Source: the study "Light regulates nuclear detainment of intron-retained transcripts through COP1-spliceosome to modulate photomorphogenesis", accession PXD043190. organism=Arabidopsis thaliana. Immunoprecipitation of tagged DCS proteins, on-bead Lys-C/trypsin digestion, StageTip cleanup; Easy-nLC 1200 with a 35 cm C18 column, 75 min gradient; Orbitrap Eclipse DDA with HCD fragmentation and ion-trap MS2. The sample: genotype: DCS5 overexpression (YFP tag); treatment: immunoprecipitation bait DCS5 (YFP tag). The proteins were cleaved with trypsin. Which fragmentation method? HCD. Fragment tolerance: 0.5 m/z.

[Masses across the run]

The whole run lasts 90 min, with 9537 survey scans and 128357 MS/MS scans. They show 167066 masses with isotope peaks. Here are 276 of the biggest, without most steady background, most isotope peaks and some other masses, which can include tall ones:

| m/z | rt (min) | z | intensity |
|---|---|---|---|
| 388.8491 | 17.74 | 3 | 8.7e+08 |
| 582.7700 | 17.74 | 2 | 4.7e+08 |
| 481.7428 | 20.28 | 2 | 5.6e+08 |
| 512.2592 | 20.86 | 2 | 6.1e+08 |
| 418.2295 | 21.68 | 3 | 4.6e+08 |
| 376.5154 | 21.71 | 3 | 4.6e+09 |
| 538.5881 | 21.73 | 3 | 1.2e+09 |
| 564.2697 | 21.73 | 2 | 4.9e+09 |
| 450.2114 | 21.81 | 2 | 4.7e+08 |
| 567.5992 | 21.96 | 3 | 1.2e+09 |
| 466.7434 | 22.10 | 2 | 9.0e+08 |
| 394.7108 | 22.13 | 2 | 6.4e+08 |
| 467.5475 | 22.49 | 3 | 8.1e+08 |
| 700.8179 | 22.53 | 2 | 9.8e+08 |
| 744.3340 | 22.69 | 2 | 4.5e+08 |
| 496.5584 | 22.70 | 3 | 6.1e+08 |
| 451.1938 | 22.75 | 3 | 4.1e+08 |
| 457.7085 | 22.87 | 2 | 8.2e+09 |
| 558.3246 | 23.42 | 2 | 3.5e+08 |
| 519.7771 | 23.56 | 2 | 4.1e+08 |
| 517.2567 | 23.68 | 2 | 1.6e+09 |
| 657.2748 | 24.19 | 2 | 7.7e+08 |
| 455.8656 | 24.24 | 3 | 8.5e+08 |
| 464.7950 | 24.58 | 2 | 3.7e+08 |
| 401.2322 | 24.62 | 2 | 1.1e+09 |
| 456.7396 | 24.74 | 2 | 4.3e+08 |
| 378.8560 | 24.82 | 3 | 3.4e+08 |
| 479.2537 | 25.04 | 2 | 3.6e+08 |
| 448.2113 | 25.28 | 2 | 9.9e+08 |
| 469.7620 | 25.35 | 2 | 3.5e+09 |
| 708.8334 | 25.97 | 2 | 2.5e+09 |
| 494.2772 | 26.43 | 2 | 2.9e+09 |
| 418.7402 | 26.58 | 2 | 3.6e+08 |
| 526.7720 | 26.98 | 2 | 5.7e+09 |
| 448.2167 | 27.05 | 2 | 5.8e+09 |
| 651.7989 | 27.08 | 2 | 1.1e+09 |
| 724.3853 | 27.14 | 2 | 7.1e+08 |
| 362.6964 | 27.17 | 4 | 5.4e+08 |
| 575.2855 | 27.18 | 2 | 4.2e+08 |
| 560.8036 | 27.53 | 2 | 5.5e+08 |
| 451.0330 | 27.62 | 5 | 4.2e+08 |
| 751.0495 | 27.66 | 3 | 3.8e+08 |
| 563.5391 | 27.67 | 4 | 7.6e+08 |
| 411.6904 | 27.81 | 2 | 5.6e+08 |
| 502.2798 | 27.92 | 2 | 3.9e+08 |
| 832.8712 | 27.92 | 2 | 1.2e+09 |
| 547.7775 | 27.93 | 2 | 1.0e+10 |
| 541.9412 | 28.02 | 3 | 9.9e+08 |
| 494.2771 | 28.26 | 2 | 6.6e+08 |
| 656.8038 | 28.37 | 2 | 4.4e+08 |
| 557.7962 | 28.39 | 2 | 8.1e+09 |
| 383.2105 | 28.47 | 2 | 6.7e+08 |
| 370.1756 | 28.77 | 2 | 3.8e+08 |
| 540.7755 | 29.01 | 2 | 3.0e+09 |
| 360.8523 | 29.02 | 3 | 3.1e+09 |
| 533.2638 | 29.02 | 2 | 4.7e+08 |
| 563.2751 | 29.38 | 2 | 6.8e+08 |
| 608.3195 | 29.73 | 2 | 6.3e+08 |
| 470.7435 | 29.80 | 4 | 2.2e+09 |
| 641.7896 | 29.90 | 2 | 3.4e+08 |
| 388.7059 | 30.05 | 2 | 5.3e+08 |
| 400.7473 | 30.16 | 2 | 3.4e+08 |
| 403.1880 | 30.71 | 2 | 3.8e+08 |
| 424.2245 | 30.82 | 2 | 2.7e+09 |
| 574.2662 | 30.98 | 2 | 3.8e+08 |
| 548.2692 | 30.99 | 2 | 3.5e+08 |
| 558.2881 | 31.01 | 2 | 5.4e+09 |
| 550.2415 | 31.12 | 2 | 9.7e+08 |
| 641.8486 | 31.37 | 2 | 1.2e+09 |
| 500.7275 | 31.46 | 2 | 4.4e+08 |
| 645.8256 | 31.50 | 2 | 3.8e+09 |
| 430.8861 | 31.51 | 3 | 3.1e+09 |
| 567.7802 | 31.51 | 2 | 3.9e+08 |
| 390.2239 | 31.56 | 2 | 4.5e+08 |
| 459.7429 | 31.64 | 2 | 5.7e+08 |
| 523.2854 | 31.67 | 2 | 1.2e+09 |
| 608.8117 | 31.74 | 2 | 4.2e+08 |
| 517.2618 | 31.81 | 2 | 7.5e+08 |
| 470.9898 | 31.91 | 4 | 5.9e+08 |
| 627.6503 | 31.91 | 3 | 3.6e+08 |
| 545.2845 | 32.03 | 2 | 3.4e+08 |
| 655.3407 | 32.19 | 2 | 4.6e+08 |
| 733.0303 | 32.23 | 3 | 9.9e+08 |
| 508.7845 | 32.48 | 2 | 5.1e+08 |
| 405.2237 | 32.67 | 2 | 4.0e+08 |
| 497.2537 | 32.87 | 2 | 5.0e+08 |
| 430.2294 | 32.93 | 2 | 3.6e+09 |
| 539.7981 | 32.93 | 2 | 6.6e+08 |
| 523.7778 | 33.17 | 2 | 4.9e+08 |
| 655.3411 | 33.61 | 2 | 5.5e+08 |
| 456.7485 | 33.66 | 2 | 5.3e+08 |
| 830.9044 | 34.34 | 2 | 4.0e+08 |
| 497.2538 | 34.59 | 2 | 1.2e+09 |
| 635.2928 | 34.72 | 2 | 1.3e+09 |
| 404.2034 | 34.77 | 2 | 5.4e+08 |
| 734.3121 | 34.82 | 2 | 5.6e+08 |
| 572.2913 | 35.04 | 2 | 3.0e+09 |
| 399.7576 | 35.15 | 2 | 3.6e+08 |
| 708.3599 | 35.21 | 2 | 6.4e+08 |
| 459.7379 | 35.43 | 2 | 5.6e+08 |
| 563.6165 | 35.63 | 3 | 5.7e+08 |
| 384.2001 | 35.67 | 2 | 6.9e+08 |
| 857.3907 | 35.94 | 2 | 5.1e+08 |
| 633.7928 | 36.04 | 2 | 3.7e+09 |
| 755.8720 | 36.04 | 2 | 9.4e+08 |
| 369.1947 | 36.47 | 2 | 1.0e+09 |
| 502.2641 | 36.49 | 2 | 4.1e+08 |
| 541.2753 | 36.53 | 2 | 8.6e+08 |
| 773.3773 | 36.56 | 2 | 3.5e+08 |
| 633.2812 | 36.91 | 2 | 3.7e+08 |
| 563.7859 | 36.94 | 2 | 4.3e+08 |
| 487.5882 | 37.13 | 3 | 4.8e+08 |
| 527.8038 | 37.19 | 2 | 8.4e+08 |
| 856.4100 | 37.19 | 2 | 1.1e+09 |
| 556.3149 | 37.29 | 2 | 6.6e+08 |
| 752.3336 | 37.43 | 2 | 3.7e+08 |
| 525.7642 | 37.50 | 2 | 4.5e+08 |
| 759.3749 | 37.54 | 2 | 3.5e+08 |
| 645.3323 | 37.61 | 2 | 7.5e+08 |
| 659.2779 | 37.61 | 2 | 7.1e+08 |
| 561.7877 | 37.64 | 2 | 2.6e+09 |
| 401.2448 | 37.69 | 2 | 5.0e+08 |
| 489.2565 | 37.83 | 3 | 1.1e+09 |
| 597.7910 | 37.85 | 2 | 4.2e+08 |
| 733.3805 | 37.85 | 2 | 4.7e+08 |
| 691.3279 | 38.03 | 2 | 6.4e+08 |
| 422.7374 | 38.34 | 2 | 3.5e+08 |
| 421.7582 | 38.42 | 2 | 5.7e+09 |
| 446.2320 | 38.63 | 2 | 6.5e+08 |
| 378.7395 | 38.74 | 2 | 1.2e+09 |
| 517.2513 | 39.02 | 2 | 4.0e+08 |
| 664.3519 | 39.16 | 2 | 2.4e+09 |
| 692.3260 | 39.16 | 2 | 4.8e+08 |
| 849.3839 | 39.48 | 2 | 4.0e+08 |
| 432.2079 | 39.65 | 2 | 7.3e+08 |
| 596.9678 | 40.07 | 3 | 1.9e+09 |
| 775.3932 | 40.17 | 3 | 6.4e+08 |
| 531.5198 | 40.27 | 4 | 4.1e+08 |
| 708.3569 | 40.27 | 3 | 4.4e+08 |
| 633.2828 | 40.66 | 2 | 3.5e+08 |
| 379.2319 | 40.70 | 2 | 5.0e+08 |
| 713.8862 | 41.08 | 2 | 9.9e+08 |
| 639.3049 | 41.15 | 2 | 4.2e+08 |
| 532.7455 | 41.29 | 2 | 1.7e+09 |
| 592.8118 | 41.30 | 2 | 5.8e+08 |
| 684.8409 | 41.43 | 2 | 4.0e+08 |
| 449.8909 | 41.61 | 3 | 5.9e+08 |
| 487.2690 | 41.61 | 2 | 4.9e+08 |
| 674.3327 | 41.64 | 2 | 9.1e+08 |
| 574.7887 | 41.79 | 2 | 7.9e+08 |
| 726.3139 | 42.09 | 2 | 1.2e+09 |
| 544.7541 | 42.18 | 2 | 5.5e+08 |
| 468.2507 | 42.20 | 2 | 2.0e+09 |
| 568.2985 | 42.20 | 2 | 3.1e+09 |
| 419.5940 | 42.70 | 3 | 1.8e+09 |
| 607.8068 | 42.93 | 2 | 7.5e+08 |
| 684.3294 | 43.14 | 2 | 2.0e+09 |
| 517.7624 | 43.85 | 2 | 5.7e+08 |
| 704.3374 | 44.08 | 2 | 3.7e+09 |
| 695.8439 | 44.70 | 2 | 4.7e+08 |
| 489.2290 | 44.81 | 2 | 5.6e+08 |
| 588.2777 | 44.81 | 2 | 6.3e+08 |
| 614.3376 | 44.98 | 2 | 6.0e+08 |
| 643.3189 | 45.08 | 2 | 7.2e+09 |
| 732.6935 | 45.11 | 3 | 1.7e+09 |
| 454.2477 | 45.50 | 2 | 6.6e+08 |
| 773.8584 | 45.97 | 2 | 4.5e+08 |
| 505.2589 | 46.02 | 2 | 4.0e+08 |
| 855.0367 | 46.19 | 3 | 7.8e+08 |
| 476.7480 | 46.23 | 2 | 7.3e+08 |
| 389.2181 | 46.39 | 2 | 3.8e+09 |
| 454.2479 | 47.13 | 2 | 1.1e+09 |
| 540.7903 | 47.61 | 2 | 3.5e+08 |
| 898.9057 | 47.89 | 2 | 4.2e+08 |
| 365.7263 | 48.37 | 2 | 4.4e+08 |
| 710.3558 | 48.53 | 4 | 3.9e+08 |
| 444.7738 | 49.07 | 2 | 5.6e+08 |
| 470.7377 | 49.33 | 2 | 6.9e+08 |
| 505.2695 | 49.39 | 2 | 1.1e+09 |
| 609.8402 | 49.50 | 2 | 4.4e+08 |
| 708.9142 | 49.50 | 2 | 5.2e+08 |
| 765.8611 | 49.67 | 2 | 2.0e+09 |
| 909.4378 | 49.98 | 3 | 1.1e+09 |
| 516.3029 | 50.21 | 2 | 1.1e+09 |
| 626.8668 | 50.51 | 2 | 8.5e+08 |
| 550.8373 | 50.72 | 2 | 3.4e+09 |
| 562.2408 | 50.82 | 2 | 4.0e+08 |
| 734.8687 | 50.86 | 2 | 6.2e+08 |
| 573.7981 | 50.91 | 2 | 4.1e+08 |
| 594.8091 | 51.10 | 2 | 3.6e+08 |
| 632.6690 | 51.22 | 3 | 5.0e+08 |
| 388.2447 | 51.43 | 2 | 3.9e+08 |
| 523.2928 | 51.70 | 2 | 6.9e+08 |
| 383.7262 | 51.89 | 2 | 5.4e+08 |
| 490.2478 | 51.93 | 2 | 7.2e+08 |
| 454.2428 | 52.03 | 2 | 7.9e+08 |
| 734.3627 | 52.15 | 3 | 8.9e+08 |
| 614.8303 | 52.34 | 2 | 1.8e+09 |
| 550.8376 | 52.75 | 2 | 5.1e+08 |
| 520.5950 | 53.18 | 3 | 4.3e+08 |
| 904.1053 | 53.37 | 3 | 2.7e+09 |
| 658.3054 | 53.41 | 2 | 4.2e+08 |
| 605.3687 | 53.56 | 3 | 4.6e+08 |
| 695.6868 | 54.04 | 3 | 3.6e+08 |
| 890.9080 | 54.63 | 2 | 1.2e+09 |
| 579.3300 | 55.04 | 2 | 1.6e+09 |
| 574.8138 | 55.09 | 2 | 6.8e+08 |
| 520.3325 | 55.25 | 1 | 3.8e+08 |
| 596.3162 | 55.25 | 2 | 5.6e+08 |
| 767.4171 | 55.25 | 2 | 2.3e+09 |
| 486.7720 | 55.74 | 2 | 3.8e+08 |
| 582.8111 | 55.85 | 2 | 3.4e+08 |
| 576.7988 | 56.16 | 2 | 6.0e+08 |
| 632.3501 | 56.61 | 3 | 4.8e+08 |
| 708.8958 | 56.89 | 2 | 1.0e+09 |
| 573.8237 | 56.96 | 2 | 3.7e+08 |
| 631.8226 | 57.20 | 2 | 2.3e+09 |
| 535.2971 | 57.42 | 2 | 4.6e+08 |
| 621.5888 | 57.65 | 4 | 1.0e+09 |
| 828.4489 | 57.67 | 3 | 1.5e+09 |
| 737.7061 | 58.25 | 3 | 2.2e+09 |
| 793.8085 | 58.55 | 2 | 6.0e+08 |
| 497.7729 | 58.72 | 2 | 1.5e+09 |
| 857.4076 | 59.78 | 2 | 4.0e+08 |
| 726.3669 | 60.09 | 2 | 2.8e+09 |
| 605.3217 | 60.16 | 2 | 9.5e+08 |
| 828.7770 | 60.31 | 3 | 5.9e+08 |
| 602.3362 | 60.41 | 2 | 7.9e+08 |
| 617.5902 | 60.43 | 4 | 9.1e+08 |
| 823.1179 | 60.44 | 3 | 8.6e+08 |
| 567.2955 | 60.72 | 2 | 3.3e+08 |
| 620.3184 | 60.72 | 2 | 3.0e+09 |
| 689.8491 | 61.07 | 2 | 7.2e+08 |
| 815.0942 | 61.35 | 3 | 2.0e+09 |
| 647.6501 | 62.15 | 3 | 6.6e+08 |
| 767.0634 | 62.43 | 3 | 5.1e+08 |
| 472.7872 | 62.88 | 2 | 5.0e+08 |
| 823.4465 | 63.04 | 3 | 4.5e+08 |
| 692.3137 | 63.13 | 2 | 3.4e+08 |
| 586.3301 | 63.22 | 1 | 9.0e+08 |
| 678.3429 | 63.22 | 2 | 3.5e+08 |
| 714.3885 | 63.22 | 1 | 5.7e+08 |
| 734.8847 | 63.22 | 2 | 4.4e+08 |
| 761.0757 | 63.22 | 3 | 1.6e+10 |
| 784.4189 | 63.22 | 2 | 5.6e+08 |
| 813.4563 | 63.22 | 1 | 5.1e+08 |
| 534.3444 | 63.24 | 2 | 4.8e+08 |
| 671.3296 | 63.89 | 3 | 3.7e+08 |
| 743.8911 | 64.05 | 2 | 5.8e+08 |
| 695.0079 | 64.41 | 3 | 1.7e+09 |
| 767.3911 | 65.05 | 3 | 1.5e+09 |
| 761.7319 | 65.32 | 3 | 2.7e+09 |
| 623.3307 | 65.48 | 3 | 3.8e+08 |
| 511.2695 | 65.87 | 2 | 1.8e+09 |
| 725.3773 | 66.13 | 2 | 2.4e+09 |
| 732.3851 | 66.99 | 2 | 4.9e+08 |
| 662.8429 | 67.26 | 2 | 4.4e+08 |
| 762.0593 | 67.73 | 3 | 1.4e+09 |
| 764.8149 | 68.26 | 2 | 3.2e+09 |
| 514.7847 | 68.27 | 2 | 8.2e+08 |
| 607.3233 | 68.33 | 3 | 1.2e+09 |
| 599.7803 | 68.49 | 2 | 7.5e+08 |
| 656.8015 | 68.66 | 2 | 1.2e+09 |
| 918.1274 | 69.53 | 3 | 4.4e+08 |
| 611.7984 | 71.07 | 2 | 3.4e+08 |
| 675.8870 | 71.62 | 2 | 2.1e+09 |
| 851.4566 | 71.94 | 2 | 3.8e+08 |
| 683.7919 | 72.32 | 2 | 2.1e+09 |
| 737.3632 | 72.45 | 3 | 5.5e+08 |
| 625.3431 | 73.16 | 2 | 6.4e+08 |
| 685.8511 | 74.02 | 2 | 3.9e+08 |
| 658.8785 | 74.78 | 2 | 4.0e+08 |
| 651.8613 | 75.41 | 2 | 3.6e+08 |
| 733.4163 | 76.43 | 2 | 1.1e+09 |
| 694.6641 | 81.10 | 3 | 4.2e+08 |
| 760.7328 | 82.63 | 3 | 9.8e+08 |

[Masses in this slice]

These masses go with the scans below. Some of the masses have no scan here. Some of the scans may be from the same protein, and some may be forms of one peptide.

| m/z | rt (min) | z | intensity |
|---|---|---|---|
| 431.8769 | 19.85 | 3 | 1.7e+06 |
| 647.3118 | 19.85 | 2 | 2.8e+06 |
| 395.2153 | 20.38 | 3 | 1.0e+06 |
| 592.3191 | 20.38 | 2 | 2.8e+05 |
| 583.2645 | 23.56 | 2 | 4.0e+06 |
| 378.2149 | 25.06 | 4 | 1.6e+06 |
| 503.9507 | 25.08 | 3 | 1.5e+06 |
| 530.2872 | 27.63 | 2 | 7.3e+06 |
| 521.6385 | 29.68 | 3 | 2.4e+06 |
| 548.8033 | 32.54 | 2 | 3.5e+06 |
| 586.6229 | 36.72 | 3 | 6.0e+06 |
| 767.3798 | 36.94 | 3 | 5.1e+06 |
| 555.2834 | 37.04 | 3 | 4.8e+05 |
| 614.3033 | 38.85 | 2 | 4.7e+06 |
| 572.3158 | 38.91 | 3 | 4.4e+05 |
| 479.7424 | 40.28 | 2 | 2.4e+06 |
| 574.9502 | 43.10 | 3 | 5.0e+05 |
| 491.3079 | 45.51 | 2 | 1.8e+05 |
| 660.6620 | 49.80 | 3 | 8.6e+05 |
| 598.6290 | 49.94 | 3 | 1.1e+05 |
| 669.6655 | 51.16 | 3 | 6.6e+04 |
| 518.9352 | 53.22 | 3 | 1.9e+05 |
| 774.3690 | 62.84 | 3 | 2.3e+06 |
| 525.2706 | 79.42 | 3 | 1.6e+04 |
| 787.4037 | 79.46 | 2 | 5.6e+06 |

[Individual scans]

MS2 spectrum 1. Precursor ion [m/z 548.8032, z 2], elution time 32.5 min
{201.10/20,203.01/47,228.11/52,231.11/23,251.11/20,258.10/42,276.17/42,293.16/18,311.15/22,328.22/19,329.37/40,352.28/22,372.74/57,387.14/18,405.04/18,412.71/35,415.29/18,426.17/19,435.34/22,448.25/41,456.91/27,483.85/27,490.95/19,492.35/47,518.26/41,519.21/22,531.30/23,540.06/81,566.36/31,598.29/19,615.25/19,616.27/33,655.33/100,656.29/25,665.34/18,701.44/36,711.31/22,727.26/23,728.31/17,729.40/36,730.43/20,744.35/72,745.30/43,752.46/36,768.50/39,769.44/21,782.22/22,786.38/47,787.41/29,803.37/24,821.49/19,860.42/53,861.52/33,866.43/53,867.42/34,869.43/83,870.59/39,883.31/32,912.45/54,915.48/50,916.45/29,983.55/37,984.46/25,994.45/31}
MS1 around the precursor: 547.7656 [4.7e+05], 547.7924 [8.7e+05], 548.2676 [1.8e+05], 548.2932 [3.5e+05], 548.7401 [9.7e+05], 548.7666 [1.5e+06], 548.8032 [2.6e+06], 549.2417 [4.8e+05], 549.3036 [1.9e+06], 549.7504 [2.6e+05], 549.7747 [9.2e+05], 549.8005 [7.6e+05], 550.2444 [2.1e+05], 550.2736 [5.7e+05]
ID: LNTIHLEEK, 0.99
Fragment matches: [(276.17, "y2"), (518.26, "y4"), (655.33, "y5"), (328.22, "y5 2+"), (768.50, "y6"), (869.43, "y7"), (435.34, "y7 2+"), (983.55, "y8"), (492.35, "y8 2+"), (228.11, "b2"), (821.49, "b7"), (387.14, "y3-H2O"), (311.15, "b3-H2O"), (803.37, "b7-H2O"), (540.06, "precursor-H2O 2+"), (656.29, "y5 M+1"), (769.44, "y6 M+1"), (870.59, "y7 M+1"), (984.46, "y8 M+1")]

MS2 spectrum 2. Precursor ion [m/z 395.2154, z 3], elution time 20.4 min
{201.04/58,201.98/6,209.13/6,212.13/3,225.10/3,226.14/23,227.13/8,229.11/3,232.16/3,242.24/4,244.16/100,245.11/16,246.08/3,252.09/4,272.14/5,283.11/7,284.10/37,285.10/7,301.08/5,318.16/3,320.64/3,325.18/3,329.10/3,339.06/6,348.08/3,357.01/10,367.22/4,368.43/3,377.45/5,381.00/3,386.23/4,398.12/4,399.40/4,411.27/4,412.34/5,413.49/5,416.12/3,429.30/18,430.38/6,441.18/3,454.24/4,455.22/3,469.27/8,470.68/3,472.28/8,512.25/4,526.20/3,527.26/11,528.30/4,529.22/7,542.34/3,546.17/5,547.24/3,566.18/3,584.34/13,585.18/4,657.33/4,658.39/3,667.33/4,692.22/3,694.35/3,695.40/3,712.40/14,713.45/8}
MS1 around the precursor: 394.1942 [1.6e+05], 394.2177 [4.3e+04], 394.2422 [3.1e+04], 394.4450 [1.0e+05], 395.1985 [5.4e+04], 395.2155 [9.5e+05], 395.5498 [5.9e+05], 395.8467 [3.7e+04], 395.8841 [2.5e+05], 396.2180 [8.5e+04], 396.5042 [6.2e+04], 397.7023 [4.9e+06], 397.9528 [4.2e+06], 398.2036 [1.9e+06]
ID: DLKDGKPADPK, 0.99
Fragment matches: [(244.16, "y2"), (527.26, "y5"), (712.40, "y7"), (229.11, "b2"), (472.28, "b4"), (529.22, "b5"), (657.33, "b6"), (226.14, "y2-H2O"), (454.24, "b4-H2O"), (201.04, "a2"), (357.01, "y7 2+ or y10 3+"), (528.30, "y5 M+1"), (713.45, "y7 M+1")]

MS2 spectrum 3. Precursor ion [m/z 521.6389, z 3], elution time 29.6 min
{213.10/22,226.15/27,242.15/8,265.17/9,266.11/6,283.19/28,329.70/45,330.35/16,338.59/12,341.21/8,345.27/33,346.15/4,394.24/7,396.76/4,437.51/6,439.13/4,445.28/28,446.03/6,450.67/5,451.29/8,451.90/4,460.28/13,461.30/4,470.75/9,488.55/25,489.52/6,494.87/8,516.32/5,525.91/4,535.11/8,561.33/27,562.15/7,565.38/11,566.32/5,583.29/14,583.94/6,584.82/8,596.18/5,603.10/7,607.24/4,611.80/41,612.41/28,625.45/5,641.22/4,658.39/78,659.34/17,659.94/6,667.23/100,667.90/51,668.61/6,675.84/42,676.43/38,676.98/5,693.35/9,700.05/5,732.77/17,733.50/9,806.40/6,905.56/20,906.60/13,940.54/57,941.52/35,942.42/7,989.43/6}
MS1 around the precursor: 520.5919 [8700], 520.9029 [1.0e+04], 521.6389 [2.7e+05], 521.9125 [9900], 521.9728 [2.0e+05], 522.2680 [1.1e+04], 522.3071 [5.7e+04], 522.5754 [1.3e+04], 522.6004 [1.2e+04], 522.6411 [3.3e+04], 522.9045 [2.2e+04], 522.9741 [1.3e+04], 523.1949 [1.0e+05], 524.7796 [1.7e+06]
ID: VIQGPKPGKPTDLGR, 0.99
Fragment matches: [(345.27, "y3"), (460.28, "y4"), (561.33, "y5"), (658.39, "y6"), (329.70, "y6 2+"), (940.54, "y9"), (470.75, "y9 2+"), (535.11, "y10 2+"), (583.29, "y11 2+"), (611.80, "y12 2+"), (675.84, "y13 2+"), (732.77, "y14 2+"), (213.10, "b2"), (341.21, "b3"), (905.56, "b9"), (461.30, "y4 M+1"), (562.15, "y5 M+1"), (659.34, "y6 M+1"), (906.60, "b9 M+1"), (941.52, "y9 M+1")]

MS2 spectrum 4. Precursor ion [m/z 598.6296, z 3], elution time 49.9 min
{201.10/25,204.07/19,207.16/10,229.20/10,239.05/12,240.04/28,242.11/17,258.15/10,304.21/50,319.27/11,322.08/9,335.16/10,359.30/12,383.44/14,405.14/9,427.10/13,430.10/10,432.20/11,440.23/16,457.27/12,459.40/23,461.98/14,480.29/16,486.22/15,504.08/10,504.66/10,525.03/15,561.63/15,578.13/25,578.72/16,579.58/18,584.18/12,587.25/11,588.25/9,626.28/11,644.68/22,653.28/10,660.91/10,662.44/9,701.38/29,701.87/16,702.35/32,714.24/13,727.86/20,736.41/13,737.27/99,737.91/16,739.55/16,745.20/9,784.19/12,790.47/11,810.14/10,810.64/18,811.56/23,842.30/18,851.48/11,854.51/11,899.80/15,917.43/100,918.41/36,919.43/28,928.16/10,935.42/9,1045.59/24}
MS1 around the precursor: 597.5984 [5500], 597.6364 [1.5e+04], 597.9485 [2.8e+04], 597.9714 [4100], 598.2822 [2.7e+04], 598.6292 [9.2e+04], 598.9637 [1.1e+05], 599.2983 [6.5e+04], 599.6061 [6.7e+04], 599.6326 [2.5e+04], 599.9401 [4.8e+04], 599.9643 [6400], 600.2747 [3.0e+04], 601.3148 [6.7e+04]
ID: SSFADLQKPQMELDGK, 0.99
Fragment matches: [(204.07, "y2"), (319.27, "y3"), (432.20, "y4"), (917.43, "y8"), (459.40, "y8 2+"), (1045.59, "y9"), (587.25, "y10 2+"), (701.38, "y12 2+"), (737.27, "y13 2+"), (810.64, "y14 2+"), (322.08, "b3"), (304.21, "b3-H2O"), (918.41, "y8 M+1")]

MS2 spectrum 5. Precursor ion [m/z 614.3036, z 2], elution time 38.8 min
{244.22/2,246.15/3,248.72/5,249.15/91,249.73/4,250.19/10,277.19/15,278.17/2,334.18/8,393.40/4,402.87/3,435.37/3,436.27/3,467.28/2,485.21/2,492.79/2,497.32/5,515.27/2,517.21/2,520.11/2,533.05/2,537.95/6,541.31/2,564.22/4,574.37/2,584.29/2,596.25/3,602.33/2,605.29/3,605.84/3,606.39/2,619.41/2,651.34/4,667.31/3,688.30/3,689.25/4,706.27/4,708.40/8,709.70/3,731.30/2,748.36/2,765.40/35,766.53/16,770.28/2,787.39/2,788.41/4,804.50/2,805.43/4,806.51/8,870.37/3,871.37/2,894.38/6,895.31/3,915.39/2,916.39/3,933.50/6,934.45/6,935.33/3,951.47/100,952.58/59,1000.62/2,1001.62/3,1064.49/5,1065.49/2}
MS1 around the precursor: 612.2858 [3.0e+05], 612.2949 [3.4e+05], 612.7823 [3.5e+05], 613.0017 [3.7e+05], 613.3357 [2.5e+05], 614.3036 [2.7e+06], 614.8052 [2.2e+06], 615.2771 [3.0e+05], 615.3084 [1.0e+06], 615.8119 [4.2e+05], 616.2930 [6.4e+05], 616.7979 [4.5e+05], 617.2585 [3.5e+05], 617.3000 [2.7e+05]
ID: YIGEGGSGNFVK, 0.99
Fragment matches: [(246.15, "y2"), (393.40, "y3"), (564.22, "y5"), (651.34, "y6"), (708.40, "y7"), (765.40, "y8"), (894.38, "y9"), (951.47, "y10"), (277.19, "b2"), (334.18, "b3"), (933.50, "y10-H2O"), (249.15, "a2"), (766.53, "y8 M+1"), (895.31, "y9 M+1"), (952.58, "y10 M+1")]

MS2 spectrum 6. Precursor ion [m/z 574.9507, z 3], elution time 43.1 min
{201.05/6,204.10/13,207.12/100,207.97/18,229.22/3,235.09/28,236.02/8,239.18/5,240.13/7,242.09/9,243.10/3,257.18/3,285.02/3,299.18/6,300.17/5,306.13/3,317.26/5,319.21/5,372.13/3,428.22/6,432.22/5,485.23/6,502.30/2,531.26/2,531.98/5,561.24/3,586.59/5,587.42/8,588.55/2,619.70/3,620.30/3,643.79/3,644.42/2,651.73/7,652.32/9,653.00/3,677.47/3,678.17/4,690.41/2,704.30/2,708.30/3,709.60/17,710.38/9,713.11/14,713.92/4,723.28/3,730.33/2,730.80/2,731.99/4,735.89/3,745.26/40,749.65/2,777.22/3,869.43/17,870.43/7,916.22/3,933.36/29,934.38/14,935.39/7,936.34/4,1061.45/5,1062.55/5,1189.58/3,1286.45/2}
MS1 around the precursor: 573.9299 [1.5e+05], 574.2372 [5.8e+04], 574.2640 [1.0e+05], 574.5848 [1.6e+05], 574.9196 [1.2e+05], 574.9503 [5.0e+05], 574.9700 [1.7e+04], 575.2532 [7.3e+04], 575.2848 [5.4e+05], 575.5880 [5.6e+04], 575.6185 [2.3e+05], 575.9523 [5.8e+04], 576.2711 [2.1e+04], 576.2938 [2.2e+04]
Compared with scan 4, the neutral mass is about 71.04 Da lighter. Shared peaks include scan 4's y2, y3 and y4.
ID: SFADLQKPQM[Oxidation]ELDGK, 0.99
Fragment matches: [(204.10, "y2"), (319.21, "y3"), (432.22, "y4"), (561.24, "y5"), (708.30, "y6"), (933.36, "y8"), (1061.45, "y9"), (531.26, "y9 2+"), (1189.58, "y10"), (652.32, "y11 2+"), (709.60, "y12 2+"), (745.26, "y13 2+"), (235.09, "b2"), (306.13, "b3"), (869.43, "b8-H2O"), (207.12, "a2"), (934.38, "y8 M+1")]

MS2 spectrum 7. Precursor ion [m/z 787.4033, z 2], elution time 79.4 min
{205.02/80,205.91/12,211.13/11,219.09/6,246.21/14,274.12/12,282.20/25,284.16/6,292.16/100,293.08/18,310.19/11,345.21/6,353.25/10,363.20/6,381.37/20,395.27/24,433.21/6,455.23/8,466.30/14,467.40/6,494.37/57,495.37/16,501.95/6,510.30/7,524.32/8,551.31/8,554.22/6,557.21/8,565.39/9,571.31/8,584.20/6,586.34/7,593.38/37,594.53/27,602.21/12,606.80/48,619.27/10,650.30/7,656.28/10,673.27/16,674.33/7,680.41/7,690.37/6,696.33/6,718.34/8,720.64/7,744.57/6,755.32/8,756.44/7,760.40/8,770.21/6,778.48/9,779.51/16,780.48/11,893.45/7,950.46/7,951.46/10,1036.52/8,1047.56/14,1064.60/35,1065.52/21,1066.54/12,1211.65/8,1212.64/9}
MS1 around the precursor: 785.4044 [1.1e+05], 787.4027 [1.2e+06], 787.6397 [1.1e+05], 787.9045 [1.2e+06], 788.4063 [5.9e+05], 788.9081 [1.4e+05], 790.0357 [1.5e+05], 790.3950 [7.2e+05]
ID: VPIALVGENGNFASW, 0.99
Fragment matches: [(205.02, "y1"), (292.16, "y2"), (510.30, "y4"), (310.19, "b3"), (381.37, "b4"), (494.37, "b5"), (593.38, "b6"), (779.51, "b8"), (893.45, "b9"), (950.46, "b10"), (1064.60, "b11"), (1211.65, "b12"), (274.12, "y2-H2O"), (345.21, "y3-H2O"), (1047.56, "b11-NH3"), (282.20, "a3"), (353.25, "a4"), (466.30, "a5"), (565.39, "a6"), (1036.52, "a11"), (778.48, "precursor-H2O 2+"), (495.37, "b5 M+1"), (1065.52, "b11 M+1")]

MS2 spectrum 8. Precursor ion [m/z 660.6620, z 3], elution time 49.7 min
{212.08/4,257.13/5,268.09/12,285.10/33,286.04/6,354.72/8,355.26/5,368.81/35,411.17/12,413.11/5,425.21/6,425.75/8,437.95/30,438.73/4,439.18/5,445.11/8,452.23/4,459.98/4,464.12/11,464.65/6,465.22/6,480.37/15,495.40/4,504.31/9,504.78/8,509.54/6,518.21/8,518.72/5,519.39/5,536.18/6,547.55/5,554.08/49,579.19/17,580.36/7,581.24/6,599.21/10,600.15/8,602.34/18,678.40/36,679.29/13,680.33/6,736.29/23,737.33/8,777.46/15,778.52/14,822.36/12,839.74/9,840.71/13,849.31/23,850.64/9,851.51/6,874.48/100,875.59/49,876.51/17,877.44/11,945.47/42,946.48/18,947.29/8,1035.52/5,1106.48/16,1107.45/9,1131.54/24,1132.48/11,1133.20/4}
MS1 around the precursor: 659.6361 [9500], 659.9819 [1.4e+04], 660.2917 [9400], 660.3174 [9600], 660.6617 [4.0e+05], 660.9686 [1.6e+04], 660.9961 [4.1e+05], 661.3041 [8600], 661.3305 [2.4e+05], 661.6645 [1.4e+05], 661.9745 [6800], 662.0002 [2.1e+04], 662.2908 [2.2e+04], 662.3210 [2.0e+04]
ID: FHQDAHLWAPVVDTTSR, 0.99
Fragment matches: [(579.19, "y5"), (678.40, "y6"), (777.46, "y7"), (874.48, "y8"), (437.95, "y8 2+"), (945.47, "y9"), (1131.54, "y10"), (285.10, "b2"), (413.11, "b3"), (599.21, "b5"), (736.29, "b6"), (368.81, "b6 2+"), (849.31, "b7"), (425.21, "b7 2+"), (1035.52, "b8"), (518.21, "b8 2+"), (1106.48, "b9"), (554.08, "b9 2+"), (602.34, "b10 2+"), (257.13, "a2"), (580.36, "y5 M+1"), (679.29, "y6 M+1"), (737.33, "b6 M+1"), (875.59, "y8 M+1"), (946.48, "y9 M+1"), (1107.45, "b9 M+1"), (1132.48, "y10 M+1")]

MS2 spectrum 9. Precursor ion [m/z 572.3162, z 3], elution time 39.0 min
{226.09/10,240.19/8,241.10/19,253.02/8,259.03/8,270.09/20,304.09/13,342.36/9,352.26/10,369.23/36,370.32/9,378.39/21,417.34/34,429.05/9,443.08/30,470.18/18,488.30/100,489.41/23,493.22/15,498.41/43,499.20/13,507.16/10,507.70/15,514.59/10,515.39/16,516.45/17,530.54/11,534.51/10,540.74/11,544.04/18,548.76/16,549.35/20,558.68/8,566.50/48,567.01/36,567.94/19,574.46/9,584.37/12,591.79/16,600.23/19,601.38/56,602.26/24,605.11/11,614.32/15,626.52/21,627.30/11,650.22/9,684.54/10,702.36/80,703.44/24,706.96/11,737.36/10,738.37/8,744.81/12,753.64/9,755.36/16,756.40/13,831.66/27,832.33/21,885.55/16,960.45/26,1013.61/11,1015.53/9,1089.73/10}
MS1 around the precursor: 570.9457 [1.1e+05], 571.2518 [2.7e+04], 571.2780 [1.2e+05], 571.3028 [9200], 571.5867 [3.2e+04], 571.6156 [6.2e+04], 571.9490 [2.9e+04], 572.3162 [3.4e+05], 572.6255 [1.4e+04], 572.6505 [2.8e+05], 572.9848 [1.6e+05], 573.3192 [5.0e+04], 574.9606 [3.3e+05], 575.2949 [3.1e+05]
ID: LRVEKEEETLALER, 0.99
Fragment matches: [(304.09, "y2"), (417.34, "y3"), (488.30, "y4"), (601.38, "y5"), (702.36, "y6"), (831.66, "y7"), (960.45, "y8"), (1089.73, "y9"), (270.09, "b2"), (369.23, "b3"), (498.41, "b4"), (626.52, "b5"), (755.36, "b6"), (378.39, "b6 2+"), (443.08, "b7 2+"), (1013.61, "b8"), (614.32, "b10 2+"), (650.22, "b11 2+"), (584.37, "y5-NH3"), (737.36, "b6-H2O"), (566.50, "precursor-H2O 3+"), (370.32, "b3 M+1"), (489.41, "y4 M+1"), (602.26, "y5 M+1"), (703.44, "y6 M+1")]

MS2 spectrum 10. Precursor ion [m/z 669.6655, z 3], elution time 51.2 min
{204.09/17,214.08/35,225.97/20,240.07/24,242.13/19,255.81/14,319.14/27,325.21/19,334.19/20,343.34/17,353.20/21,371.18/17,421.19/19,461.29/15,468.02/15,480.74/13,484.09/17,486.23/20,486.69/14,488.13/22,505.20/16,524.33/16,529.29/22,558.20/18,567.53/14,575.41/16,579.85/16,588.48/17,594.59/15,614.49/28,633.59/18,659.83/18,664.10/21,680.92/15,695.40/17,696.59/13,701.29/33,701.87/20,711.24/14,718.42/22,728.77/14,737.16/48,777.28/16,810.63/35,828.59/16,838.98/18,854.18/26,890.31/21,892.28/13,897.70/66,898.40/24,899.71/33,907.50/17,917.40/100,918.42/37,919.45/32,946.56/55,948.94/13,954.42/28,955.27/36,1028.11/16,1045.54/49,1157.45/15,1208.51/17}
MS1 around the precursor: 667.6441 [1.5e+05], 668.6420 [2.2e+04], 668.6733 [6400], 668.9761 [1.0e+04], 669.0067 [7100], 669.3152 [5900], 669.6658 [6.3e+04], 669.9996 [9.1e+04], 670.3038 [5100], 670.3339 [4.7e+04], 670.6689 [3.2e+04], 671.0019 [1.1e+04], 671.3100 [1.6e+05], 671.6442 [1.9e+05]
Against scan 4, the neutral mass is about 213.11 Da heavier. Recurring here: scan 4's y2, y3, y8, y9, y12 2+, y13 2+ and y14 2+.
ID: VNSSFADLQKPQMELDGK, 0.99
Fragment matches: [(204.09, "y2"), (319.14, "y3"), (917.40, "y8"), (1045.54, "y9"), (701.29, "y12 2+"), (468.02, "y12 3+"), (737.16, "y13 2+"), (810.63, "y14 2+"), (854.18, "y15 2+"), (897.70, "y16 2+"), (954.42, "y17 2+"), (214.08, "b2"), (594.59, "b11 2+"), (371.18, "b4-NH3"), (918.42, "y8 M+1")]

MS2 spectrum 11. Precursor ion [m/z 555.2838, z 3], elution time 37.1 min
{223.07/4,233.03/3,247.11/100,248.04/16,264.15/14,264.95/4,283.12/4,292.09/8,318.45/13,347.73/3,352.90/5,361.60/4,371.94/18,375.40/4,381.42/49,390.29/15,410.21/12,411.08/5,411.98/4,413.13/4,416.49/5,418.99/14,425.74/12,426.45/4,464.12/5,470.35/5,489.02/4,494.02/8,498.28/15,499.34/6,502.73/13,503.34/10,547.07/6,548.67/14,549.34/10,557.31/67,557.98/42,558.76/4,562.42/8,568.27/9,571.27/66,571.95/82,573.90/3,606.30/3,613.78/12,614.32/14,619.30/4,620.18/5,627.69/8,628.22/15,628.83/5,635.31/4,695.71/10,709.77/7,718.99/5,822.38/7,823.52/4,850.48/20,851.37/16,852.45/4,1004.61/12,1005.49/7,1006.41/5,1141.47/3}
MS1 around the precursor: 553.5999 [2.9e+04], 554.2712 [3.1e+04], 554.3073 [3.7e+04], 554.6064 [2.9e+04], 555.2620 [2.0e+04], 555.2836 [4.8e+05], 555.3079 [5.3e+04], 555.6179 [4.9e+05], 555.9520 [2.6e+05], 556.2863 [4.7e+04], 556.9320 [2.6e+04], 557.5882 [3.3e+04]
ID: RLVEHSGAPGHIYPM, 0.99
Fragment matches: [(247.11, "y2"), (410.21, "y3"), (498.28, "b4"), (635.31, "b5"), (318.45, "b5 2+"), (390.29, "b7 2+"), (850.48, "b8"), (425.74, "b8 2+"), (1004.61, "b10"), (502.73, "b10 2+"), (1141.47, "b11"), (571.27, "b11 2+"), (628.22, "b12 2+"), (418.99, "b12 3+"), (494.02, "b10-H2O 2+"), (562.42, "b11-H2O 2+"), (470.35, "a4"), (381.42, "b11 3+ or b7-H2O 2+"), (549.34, "precursor-H2O 3+"), (499.34, "b4 M+1"), (1005.49, "b10 M+1")]

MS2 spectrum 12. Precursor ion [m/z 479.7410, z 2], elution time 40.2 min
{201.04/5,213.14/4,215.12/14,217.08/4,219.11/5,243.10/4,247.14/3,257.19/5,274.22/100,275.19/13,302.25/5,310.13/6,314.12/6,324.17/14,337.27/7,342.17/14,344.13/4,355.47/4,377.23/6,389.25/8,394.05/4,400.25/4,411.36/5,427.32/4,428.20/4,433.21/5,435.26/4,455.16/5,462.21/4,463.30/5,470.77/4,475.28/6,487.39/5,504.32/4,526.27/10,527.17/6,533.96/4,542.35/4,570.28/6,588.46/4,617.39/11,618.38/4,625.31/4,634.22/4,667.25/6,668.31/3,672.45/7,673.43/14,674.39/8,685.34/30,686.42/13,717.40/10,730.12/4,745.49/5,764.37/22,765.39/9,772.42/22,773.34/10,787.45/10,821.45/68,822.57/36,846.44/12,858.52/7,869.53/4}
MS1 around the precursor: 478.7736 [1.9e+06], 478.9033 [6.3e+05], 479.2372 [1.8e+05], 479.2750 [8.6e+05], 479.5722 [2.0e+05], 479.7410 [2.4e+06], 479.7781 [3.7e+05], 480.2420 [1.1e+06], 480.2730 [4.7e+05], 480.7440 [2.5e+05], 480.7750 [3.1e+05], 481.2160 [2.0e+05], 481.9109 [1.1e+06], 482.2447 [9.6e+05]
ID: HGFLDDVR, 0.99
Fragment matches: [(274.22, "y2"), (389.25, "y3"), (504.32, "y4"), (617.39, "y5"), (764.37, "y6"), (821.45, "y7"), (342.17, "b3"), (570.28, "b5"), (685.34, "b6"), (257.19, "y2-NH3"), (324.17, "b3-H2O"), (667.25, "b6-H2O"), (314.12, "a3"), (427.32, "a4"), (542.35, "a5"), (618.38, "y5 M+1"), (686.42, "b6 M+1"), (765.39, "y6 M+1"), (822.57, "y7 M+1")]

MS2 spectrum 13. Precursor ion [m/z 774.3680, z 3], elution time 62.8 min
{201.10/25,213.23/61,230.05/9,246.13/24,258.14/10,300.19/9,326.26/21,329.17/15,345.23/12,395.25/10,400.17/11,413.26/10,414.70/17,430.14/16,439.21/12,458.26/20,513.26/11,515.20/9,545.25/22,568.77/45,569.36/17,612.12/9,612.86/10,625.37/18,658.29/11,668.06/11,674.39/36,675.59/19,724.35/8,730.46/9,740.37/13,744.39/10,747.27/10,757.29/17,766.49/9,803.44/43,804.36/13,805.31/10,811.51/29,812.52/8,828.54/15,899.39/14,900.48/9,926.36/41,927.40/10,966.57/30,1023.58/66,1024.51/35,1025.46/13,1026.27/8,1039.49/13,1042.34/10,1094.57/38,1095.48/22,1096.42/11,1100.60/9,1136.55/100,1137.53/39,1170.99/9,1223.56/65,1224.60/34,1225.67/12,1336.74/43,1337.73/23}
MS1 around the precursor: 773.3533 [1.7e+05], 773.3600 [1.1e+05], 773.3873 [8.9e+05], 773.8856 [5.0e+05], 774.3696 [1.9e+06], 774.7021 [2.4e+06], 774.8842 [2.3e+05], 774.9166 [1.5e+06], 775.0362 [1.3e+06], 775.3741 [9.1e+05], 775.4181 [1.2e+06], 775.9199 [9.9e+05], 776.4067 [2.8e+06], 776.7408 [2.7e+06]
ID: AENDLDVAAAQEAGYEESLVAR, 0.99
Fragment matches: [(246.13, "y2"), (345.23, "y3"), (458.26, "y4"), (545.25, "y5"), (674.39, "y6"), (803.44, "y7"), (966.57, "y8"), (1023.58, "y9"), (1094.57, "y10"), (1223.56, "y11"), (747.27, "y14 2+"), (201.10, "b2"), (430.14, "b4"), (658.29, "b6"), (757.29, "b7"), (899.39, "b9"), (515.20, "a5"), (804.36, "y7 M+1"), (900.48, "b9 M+1"), (1024.51, "y9 M+1"), (1095.48, "y10 M+1"), (1224.60, "y11 M+1")]

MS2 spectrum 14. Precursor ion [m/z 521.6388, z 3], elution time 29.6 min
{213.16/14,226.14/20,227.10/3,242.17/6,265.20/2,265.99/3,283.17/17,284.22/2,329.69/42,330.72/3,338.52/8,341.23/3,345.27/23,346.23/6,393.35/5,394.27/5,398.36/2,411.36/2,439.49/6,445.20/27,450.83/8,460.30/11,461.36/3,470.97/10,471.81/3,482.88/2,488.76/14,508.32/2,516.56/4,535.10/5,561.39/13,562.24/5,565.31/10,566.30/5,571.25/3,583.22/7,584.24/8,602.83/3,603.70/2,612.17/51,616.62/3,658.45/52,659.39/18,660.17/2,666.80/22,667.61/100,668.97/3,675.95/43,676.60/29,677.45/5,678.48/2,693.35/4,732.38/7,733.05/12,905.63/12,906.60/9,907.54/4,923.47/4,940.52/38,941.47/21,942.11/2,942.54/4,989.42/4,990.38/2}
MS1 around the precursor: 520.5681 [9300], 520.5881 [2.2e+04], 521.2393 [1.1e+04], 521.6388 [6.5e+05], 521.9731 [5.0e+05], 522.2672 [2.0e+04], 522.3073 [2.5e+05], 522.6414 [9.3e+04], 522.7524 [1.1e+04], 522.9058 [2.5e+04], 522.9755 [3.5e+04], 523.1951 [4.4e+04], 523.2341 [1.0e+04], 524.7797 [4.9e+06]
Same precursor as scan 3 and at about the same time. Recurring here: scan 3's y6, y6 2+, y9, y9 2+, y10 2+, y12 2+, y13 2+ and y14 2+.
ID: VIQGPKPGKPTDLGR, 0.99
Fragment matches: [(345.27, "y3"), (460.30, "y4"), (561.39, "y5"), (658.45, "y6"), (329.69, "y6 2+"), (940.52, "y9"), (470.97, "y9 2+"), (535.10, "y10 2+"), (612.17, "y12 2+"), (675.95, "y13 2+"), (732.38, "y14 2+"), (488.76, "y14 3+"), (213.16, "b2"), (341.23, "b3"), (398.36, "b4"), (905.63, "b9"), (666.80, "b13 2+ or y13-H2O 2+"), (461.36, "y4 M+1"), (562.24, "y5 M+1"), (659.39, "y6 M+1"), (941.47, "y9 M+1")]

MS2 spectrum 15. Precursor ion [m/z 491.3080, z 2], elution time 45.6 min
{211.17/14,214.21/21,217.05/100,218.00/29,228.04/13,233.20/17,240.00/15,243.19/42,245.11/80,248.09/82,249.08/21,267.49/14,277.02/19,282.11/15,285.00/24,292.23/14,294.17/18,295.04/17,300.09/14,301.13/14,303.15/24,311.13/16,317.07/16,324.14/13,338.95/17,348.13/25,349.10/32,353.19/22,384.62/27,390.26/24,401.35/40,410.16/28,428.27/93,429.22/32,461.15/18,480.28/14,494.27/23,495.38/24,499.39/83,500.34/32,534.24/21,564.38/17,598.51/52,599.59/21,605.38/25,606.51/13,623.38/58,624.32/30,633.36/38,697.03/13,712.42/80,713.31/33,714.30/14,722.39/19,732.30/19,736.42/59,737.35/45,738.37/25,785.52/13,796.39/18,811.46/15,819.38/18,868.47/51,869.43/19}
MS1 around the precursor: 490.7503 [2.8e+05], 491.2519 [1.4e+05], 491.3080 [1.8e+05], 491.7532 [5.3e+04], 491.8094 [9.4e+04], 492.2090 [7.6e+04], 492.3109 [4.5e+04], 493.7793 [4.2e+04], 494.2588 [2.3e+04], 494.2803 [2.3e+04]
ID: LGVNVAPIAK, 0.99
Fragment matches: [(428.27, "y4"), (499.39, "y5"), (598.51, "y6"), (712.42, "y7"), (811.46, "y8"), (868.47, "y9"), (633.36, "b7-H2O"), (429.22, "y4 M+1"), (500.34, "y5 M+1"), (599.59, "y6 M+1"), (713.31, "y7 M+1"), (869.43, "y9 M+1")]

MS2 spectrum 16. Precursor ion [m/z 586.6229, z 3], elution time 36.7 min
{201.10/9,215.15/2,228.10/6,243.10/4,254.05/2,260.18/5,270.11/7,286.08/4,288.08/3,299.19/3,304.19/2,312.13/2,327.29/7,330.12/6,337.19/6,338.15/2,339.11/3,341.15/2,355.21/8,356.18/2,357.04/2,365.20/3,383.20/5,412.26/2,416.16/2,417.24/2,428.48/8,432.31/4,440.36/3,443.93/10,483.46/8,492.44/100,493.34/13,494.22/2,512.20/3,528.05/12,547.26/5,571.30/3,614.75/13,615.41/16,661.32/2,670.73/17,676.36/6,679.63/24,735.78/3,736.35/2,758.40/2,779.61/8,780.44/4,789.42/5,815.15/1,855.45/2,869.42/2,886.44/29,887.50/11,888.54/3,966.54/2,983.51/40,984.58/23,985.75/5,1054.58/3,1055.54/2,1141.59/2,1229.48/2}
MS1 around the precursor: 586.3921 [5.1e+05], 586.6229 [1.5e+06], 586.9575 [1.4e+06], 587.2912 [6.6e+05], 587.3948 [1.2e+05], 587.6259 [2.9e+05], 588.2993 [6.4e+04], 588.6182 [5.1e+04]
ID: EASLESSAPPLEDREK, 0.99
Fragment matches: [(432.31, "y3"), (547.26, "y4"), (676.36, "y5"), (789.42, "y6"), (886.44, "y7"), (443.93, "y7 2+"), (983.51, "y8"), (492.44, "y8 2+"), (1054.58, "y9"), (528.05, "y9 2+"), (1141.59, "y10"), (571.30, "y10 2+"), (614.75, "y11 2+"), (679.63, "y12 2+"), (735.78, "y13 2+"), (779.61, "y14 2+"), (201.10, "b2"), (288.08, "b3"), (966.54, "y8-NH3"), (270.11, "b3-H2O"), (383.20, "b4-H2O"), (512.20, "b5-H2O"), (260.18, "a3"), (670.73, "y12-H2O 2+ or y12-NH3 2+"), (887.50, "y7 M+1"), (984.58, "y8 M+1"), (1055.54, "y9 M+1")]

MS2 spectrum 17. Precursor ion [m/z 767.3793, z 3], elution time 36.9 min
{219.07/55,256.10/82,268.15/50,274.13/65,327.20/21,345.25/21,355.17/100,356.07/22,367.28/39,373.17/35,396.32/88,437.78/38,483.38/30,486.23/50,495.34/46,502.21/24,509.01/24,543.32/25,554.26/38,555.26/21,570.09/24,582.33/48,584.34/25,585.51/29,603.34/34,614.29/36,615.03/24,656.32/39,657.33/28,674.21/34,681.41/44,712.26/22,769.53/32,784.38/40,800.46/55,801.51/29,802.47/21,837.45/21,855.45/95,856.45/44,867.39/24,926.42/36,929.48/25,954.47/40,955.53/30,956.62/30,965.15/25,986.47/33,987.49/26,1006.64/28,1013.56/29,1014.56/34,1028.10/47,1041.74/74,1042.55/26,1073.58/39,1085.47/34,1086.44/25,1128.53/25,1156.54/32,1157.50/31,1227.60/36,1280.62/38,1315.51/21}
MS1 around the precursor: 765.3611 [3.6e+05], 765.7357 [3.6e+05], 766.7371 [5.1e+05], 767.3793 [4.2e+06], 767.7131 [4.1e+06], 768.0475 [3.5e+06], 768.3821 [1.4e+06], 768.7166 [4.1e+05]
ID: DASVETAKPDAAASGEGEKPVAVT, 0.99
Fragment matches: [(219.07, "y2"), (486.23, "y5"), (800.46, "y8"), (929.48, "y9"), (986.47, "y10"), (1073.58, "y11"), (274.13, "b3"), (373.17, "b4"), (502.21, "b5"), (603.34, "b6"), (674.21, "b7"), (1085.47, "b11"), (1156.54, "b12"), (1227.60, "b13"), (1041.74, "b22 2+"), (256.10, "b3-H2O"), (355.17, "b4-H2O"), (784.38, "b8-H2O"), (345.25, "a4"), (543.32, "b11 2+ or y17 3+"), (614.29, "y6 or b13 2+"), (356.07, "b4-H2O M+1"), (801.51, "y8 M+1"), (987.49, "y10 M+1"), (1086.44, "b11 M+1")]

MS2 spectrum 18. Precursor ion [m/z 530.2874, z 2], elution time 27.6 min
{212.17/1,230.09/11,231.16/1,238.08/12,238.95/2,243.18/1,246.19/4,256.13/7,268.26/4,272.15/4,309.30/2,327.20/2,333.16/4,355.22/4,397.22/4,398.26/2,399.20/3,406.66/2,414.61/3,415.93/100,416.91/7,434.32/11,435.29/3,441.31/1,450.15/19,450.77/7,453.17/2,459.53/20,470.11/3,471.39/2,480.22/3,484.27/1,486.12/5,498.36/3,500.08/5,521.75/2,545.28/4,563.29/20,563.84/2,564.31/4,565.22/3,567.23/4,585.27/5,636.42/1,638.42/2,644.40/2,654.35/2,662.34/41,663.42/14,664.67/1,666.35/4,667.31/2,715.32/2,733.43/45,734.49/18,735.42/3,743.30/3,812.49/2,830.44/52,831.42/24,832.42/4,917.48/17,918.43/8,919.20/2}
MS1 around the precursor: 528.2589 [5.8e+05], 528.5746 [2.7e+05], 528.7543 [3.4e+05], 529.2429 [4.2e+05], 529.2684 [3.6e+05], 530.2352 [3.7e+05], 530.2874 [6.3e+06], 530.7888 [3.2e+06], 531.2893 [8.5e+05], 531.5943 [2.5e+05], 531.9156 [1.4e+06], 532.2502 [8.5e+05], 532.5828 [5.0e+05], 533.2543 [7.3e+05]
ID: TQADLDLGVK, 0.60 or TKPEEAKEK, 0.10
Different peptides fit this precursor.
Fragment matches, assuming the first: [(246.19, "y2"), (830.44, "y8"), (230.09, "b2"), (812.49, "y8-H2O"), (831.42, "y8 M+1")]

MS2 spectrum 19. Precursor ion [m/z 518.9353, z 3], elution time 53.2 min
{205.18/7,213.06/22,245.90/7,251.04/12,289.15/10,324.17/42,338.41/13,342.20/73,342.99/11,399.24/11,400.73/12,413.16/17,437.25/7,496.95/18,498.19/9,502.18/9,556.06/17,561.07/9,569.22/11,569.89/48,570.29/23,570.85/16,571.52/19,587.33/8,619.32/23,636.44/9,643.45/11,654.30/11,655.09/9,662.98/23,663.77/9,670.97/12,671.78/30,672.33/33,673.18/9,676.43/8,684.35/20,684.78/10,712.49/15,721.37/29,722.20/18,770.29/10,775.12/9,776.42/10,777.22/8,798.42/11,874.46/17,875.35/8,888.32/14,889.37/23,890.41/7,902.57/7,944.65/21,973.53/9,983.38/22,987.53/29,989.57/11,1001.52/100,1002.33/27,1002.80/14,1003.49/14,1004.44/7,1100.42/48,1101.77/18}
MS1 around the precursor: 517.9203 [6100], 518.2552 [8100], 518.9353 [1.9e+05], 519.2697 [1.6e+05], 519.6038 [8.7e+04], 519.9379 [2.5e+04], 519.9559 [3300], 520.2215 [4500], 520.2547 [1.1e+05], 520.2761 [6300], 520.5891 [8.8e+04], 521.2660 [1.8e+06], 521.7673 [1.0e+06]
ID: IVGFHGSSSDLIHSV, 0.99
Fragment matches: [(205.18, "y2"), (342.20, "y3"), (770.29, "y7"), (944.65, "y9"), (1001.52, "y10"), (569.89, "y11 2+"), (643.45, "y12 2+"), (671.78, "y13 2+"), (721.37, "y14 2+"), (213.06, "b2"), (987.53, "b10"), (1100.42, "b11"), (324.17, "y3-H2O"), (399.24, "b4-H2O"), (1002.33, "y10 M+1")]

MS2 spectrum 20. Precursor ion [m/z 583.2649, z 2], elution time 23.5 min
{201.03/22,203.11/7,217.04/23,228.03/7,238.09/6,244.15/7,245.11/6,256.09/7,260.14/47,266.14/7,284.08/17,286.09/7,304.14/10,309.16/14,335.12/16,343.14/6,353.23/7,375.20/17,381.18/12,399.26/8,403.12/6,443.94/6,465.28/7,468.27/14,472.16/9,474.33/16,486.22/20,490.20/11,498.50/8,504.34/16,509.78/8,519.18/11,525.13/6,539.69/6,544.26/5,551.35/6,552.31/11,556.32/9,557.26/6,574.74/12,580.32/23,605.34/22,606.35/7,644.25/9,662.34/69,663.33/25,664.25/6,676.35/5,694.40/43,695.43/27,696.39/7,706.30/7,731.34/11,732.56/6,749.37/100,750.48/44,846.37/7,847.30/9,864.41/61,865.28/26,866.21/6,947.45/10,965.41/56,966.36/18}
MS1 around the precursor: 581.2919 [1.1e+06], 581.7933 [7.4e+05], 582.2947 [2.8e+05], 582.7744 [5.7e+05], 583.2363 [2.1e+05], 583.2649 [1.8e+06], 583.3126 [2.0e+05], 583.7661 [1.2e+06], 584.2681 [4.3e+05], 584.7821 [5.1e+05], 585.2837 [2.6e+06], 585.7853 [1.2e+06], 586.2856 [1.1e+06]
ID: EATDSGTEDLK, 0.99
Fragment matches: [(260.14, "y2"), (375.20, "y3"), (504.34, "y4"), (605.34, "y5"), (662.34, "y6"), (749.37, "y7"), (864.41, "y8"), (965.41, "y9"), (201.03, "b2"), (731.34, "y7-H2O"), (846.37, "y8-H2O"), (947.45, "y9-H2O"), (284.08, "b3-H2O"), (644.25, "b7-H2O"), (486.22, "b5-H2O or y4-H2O"), (606.35, "y5 M+1"), (663.33, "y6 M+1"), (750.48, "y7 M+1"), (865.28, "y8 M+1"), (966.36, "y9 M+1")]

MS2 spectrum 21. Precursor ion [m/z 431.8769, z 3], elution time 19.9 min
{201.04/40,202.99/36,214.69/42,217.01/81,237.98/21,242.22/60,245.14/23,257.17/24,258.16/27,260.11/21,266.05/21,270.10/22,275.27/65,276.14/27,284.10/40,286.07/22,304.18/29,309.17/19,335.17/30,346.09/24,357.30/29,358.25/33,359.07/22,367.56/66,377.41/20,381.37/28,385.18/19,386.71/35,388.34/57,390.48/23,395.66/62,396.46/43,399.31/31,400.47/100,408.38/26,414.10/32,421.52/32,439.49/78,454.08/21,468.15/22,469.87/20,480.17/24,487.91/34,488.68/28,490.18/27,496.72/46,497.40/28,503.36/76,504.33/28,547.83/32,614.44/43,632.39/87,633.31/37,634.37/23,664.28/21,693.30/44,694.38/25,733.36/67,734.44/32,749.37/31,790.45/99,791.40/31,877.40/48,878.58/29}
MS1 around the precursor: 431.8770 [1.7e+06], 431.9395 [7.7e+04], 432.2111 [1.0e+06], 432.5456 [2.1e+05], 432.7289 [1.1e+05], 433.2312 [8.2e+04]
Compared with scan 20, the neutral mass is about 128.09 Da heavier. Recurring here: scan 20's b2. Moved by the same mass: scan 20's y2 to 388.34 (y3 here), y3 to 503.36 (y4 here), y4 to 632.39 (y5 here), y5 to 733.36 (y6 here), y6 to 790.45 (y7 here).
ID: EATDSGTEDLKK, 0.99
Fragment matches: [(275.27, "y2"), (388.34, "y3"), (503.36, "y4"), (632.39, "y5"), (733.36, "y6"), (367.56, "y6 2+"), (790.45, "y7"), (395.66, "y7 2+"), (877.40, "y8"), (439.49, "y8 2+"), (496.72, "y9 2+"), (201.04, "b2"), (258.16, "y2-NH3"), (284.10, "b3-H2O"), (504.33, "y4 M+1"), (633.31, "y5 M+1"), (734.44, "y6 M+1"), (791.40, "y7 M+1"), (878.58, "y8 M+1")]

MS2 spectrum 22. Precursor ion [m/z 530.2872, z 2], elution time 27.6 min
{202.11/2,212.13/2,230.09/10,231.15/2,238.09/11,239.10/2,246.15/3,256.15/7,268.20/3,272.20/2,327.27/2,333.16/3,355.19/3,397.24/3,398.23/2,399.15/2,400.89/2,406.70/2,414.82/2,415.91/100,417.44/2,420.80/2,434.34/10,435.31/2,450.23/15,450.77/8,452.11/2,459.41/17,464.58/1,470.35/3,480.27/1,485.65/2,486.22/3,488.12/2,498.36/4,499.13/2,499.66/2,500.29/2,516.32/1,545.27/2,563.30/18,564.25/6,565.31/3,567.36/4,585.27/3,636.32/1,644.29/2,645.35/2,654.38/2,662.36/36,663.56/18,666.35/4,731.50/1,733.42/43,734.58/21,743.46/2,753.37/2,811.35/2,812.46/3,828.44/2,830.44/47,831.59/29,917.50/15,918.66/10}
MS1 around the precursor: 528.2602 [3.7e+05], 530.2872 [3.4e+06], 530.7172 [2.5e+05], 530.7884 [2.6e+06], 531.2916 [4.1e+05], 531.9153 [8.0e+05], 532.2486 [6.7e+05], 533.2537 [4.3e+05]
ID: TQADLDLGVK, 0.40
Fragment matches: [(246.15, "y2"), (830.44, "y8"), (230.09, "b2"), (812.46, "y8-H2O"), (415.91, "b4 or y8 2+"), (831.59, "y8 M+1")]

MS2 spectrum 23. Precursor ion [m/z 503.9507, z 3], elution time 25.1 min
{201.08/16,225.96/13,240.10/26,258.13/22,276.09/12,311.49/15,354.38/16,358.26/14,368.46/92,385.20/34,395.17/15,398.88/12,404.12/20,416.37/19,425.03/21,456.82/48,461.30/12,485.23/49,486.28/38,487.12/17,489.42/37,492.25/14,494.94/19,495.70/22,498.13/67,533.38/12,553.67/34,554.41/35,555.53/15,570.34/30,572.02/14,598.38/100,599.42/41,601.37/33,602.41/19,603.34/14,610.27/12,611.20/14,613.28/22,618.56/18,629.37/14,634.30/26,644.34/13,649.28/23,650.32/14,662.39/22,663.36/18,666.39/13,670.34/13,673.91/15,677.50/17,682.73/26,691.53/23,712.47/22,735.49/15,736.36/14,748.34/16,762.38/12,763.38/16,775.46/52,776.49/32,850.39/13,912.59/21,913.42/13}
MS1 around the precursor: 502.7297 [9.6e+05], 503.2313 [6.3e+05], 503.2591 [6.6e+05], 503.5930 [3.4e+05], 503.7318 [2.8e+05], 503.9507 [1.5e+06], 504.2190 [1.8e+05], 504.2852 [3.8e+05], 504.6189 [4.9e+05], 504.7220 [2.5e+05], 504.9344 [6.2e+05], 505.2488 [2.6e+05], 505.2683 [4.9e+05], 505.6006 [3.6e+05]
ID: RLNTIHLEEKEK, 0.99
Fragment matches: [(276.09, "y2"), (404.12, "y3"), (533.38, "y4"), (662.39, "y5"), (775.46, "y6"), (912.59, "y7"), (456.82, "y7 2+"), (677.50, "y11 2+"), (485.23, "b4"), (598.38, "b5"), (735.49, "b6"), (368.46, "b6 2+"), (425.03, "b7 2+"), (489.42, "b8 2+"), (553.67, "b9 2+"), (682.73, "b11 2+"), (644.34, "y5-H2O"), (498.13, "precursor-H2O 3+"), (599.42, "b5 M+1"), (776.49, "y6 M+1"), (913.42, "y7 M+1")]

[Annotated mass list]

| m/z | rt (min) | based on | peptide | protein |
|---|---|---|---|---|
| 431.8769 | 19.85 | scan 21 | EATDSGTEDLKK | FIS1A |
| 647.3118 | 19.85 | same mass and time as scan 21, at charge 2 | EATDSGTEDLKK | FIS1A |
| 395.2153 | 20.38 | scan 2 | DLKDGKPADPK | At2g20760 |
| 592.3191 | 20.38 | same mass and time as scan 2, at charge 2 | DLKDGKPADPK | At2g20760 |
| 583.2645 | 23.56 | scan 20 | EATDSGTEDLK | FIS1A |
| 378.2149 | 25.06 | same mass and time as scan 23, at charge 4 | RLNTIHLEEKEK | At2g20760 |
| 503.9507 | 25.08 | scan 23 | RLNTIHLEEKEK | At2g20760 |
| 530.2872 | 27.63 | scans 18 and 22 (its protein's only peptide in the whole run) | TQADLDLGVK (uncertain) | C-8 sterol isomerase (Q9ZVZ4), if the peptide is right (rests on one peptide) |
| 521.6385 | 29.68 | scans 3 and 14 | VIQGPKPGKPTDLGR | At2g20760 |
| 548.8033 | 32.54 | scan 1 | LNTIHLEEK | At2g20760 |
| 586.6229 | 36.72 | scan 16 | EASLESSAPPLEDREK | FIS1A |
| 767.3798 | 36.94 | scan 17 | DASVETAKPDAAASGEGEKPVAVT | At2g20760 |
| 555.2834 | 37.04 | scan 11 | RLVEHSGAPGHIYPM | ATS1 |
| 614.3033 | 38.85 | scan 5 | YIGEGGSGNFVK | PGD3 (or a close relative) |
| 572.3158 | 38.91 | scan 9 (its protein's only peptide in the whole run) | LRVEKEEETLALER | SLH domain-containing protein (Q9FHB9) (rests on one peptide) |
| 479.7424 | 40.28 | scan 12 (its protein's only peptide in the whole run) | HGFLDDVR | HOS1 (rests on one peptide) |
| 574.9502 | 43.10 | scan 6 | SFADLQKPQM[Oxidation]ELDGK | P5CSB |
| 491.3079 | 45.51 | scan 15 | LGVNVAPIAK | JAL35 |
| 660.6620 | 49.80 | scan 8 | FHQDAHLWAPVVDTTSR | P5CSB |
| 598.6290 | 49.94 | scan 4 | SSFADLQKPQMELDGK | P5CSB |
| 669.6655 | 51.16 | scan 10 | VNSSFADLQKPQMELDGK | P5CSB |
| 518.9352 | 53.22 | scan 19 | IVGFHGSSSDLIHSV | JAL35 |
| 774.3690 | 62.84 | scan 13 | AENDLDVAAAQEAGYEESLVAR | P5CSB |
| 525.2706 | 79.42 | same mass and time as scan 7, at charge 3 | VPIALVGENGNFASW | At5g13450 |
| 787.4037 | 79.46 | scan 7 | VPIALVGENGNFASW | At5g13450 |

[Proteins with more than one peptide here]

- Scans 1, 2, 3, 14, 17 and 23: 5 peptides of Clathrin light chain 1 (At2g20760, Q9SKU1). These scans cover residues 116-127, 216-230, 285-295 and 307-330 of its 338 residues.
- Scans 4, 6, 8, 10 and 13: 5 peptides of Delta-1-pyrroline-5-carboxylate synthase B (P5CSB, P54888). These scans cover residues 76-93, 280-296 and 337-358 of its 726 residues.
- Scans 15 and 19: 2 peptides of Jacalin-related lectin 35 (JAL35, O04309). These scans cover residues 123-137 and 442-451 of its 451 residues.
- Scans 16, 20 and 21: 3 peptides of Mitochondrial fission 1 protein A (FIS1A, Q9M1J1). These scans cover residues 39-50 and 77-92 of its 170 residues.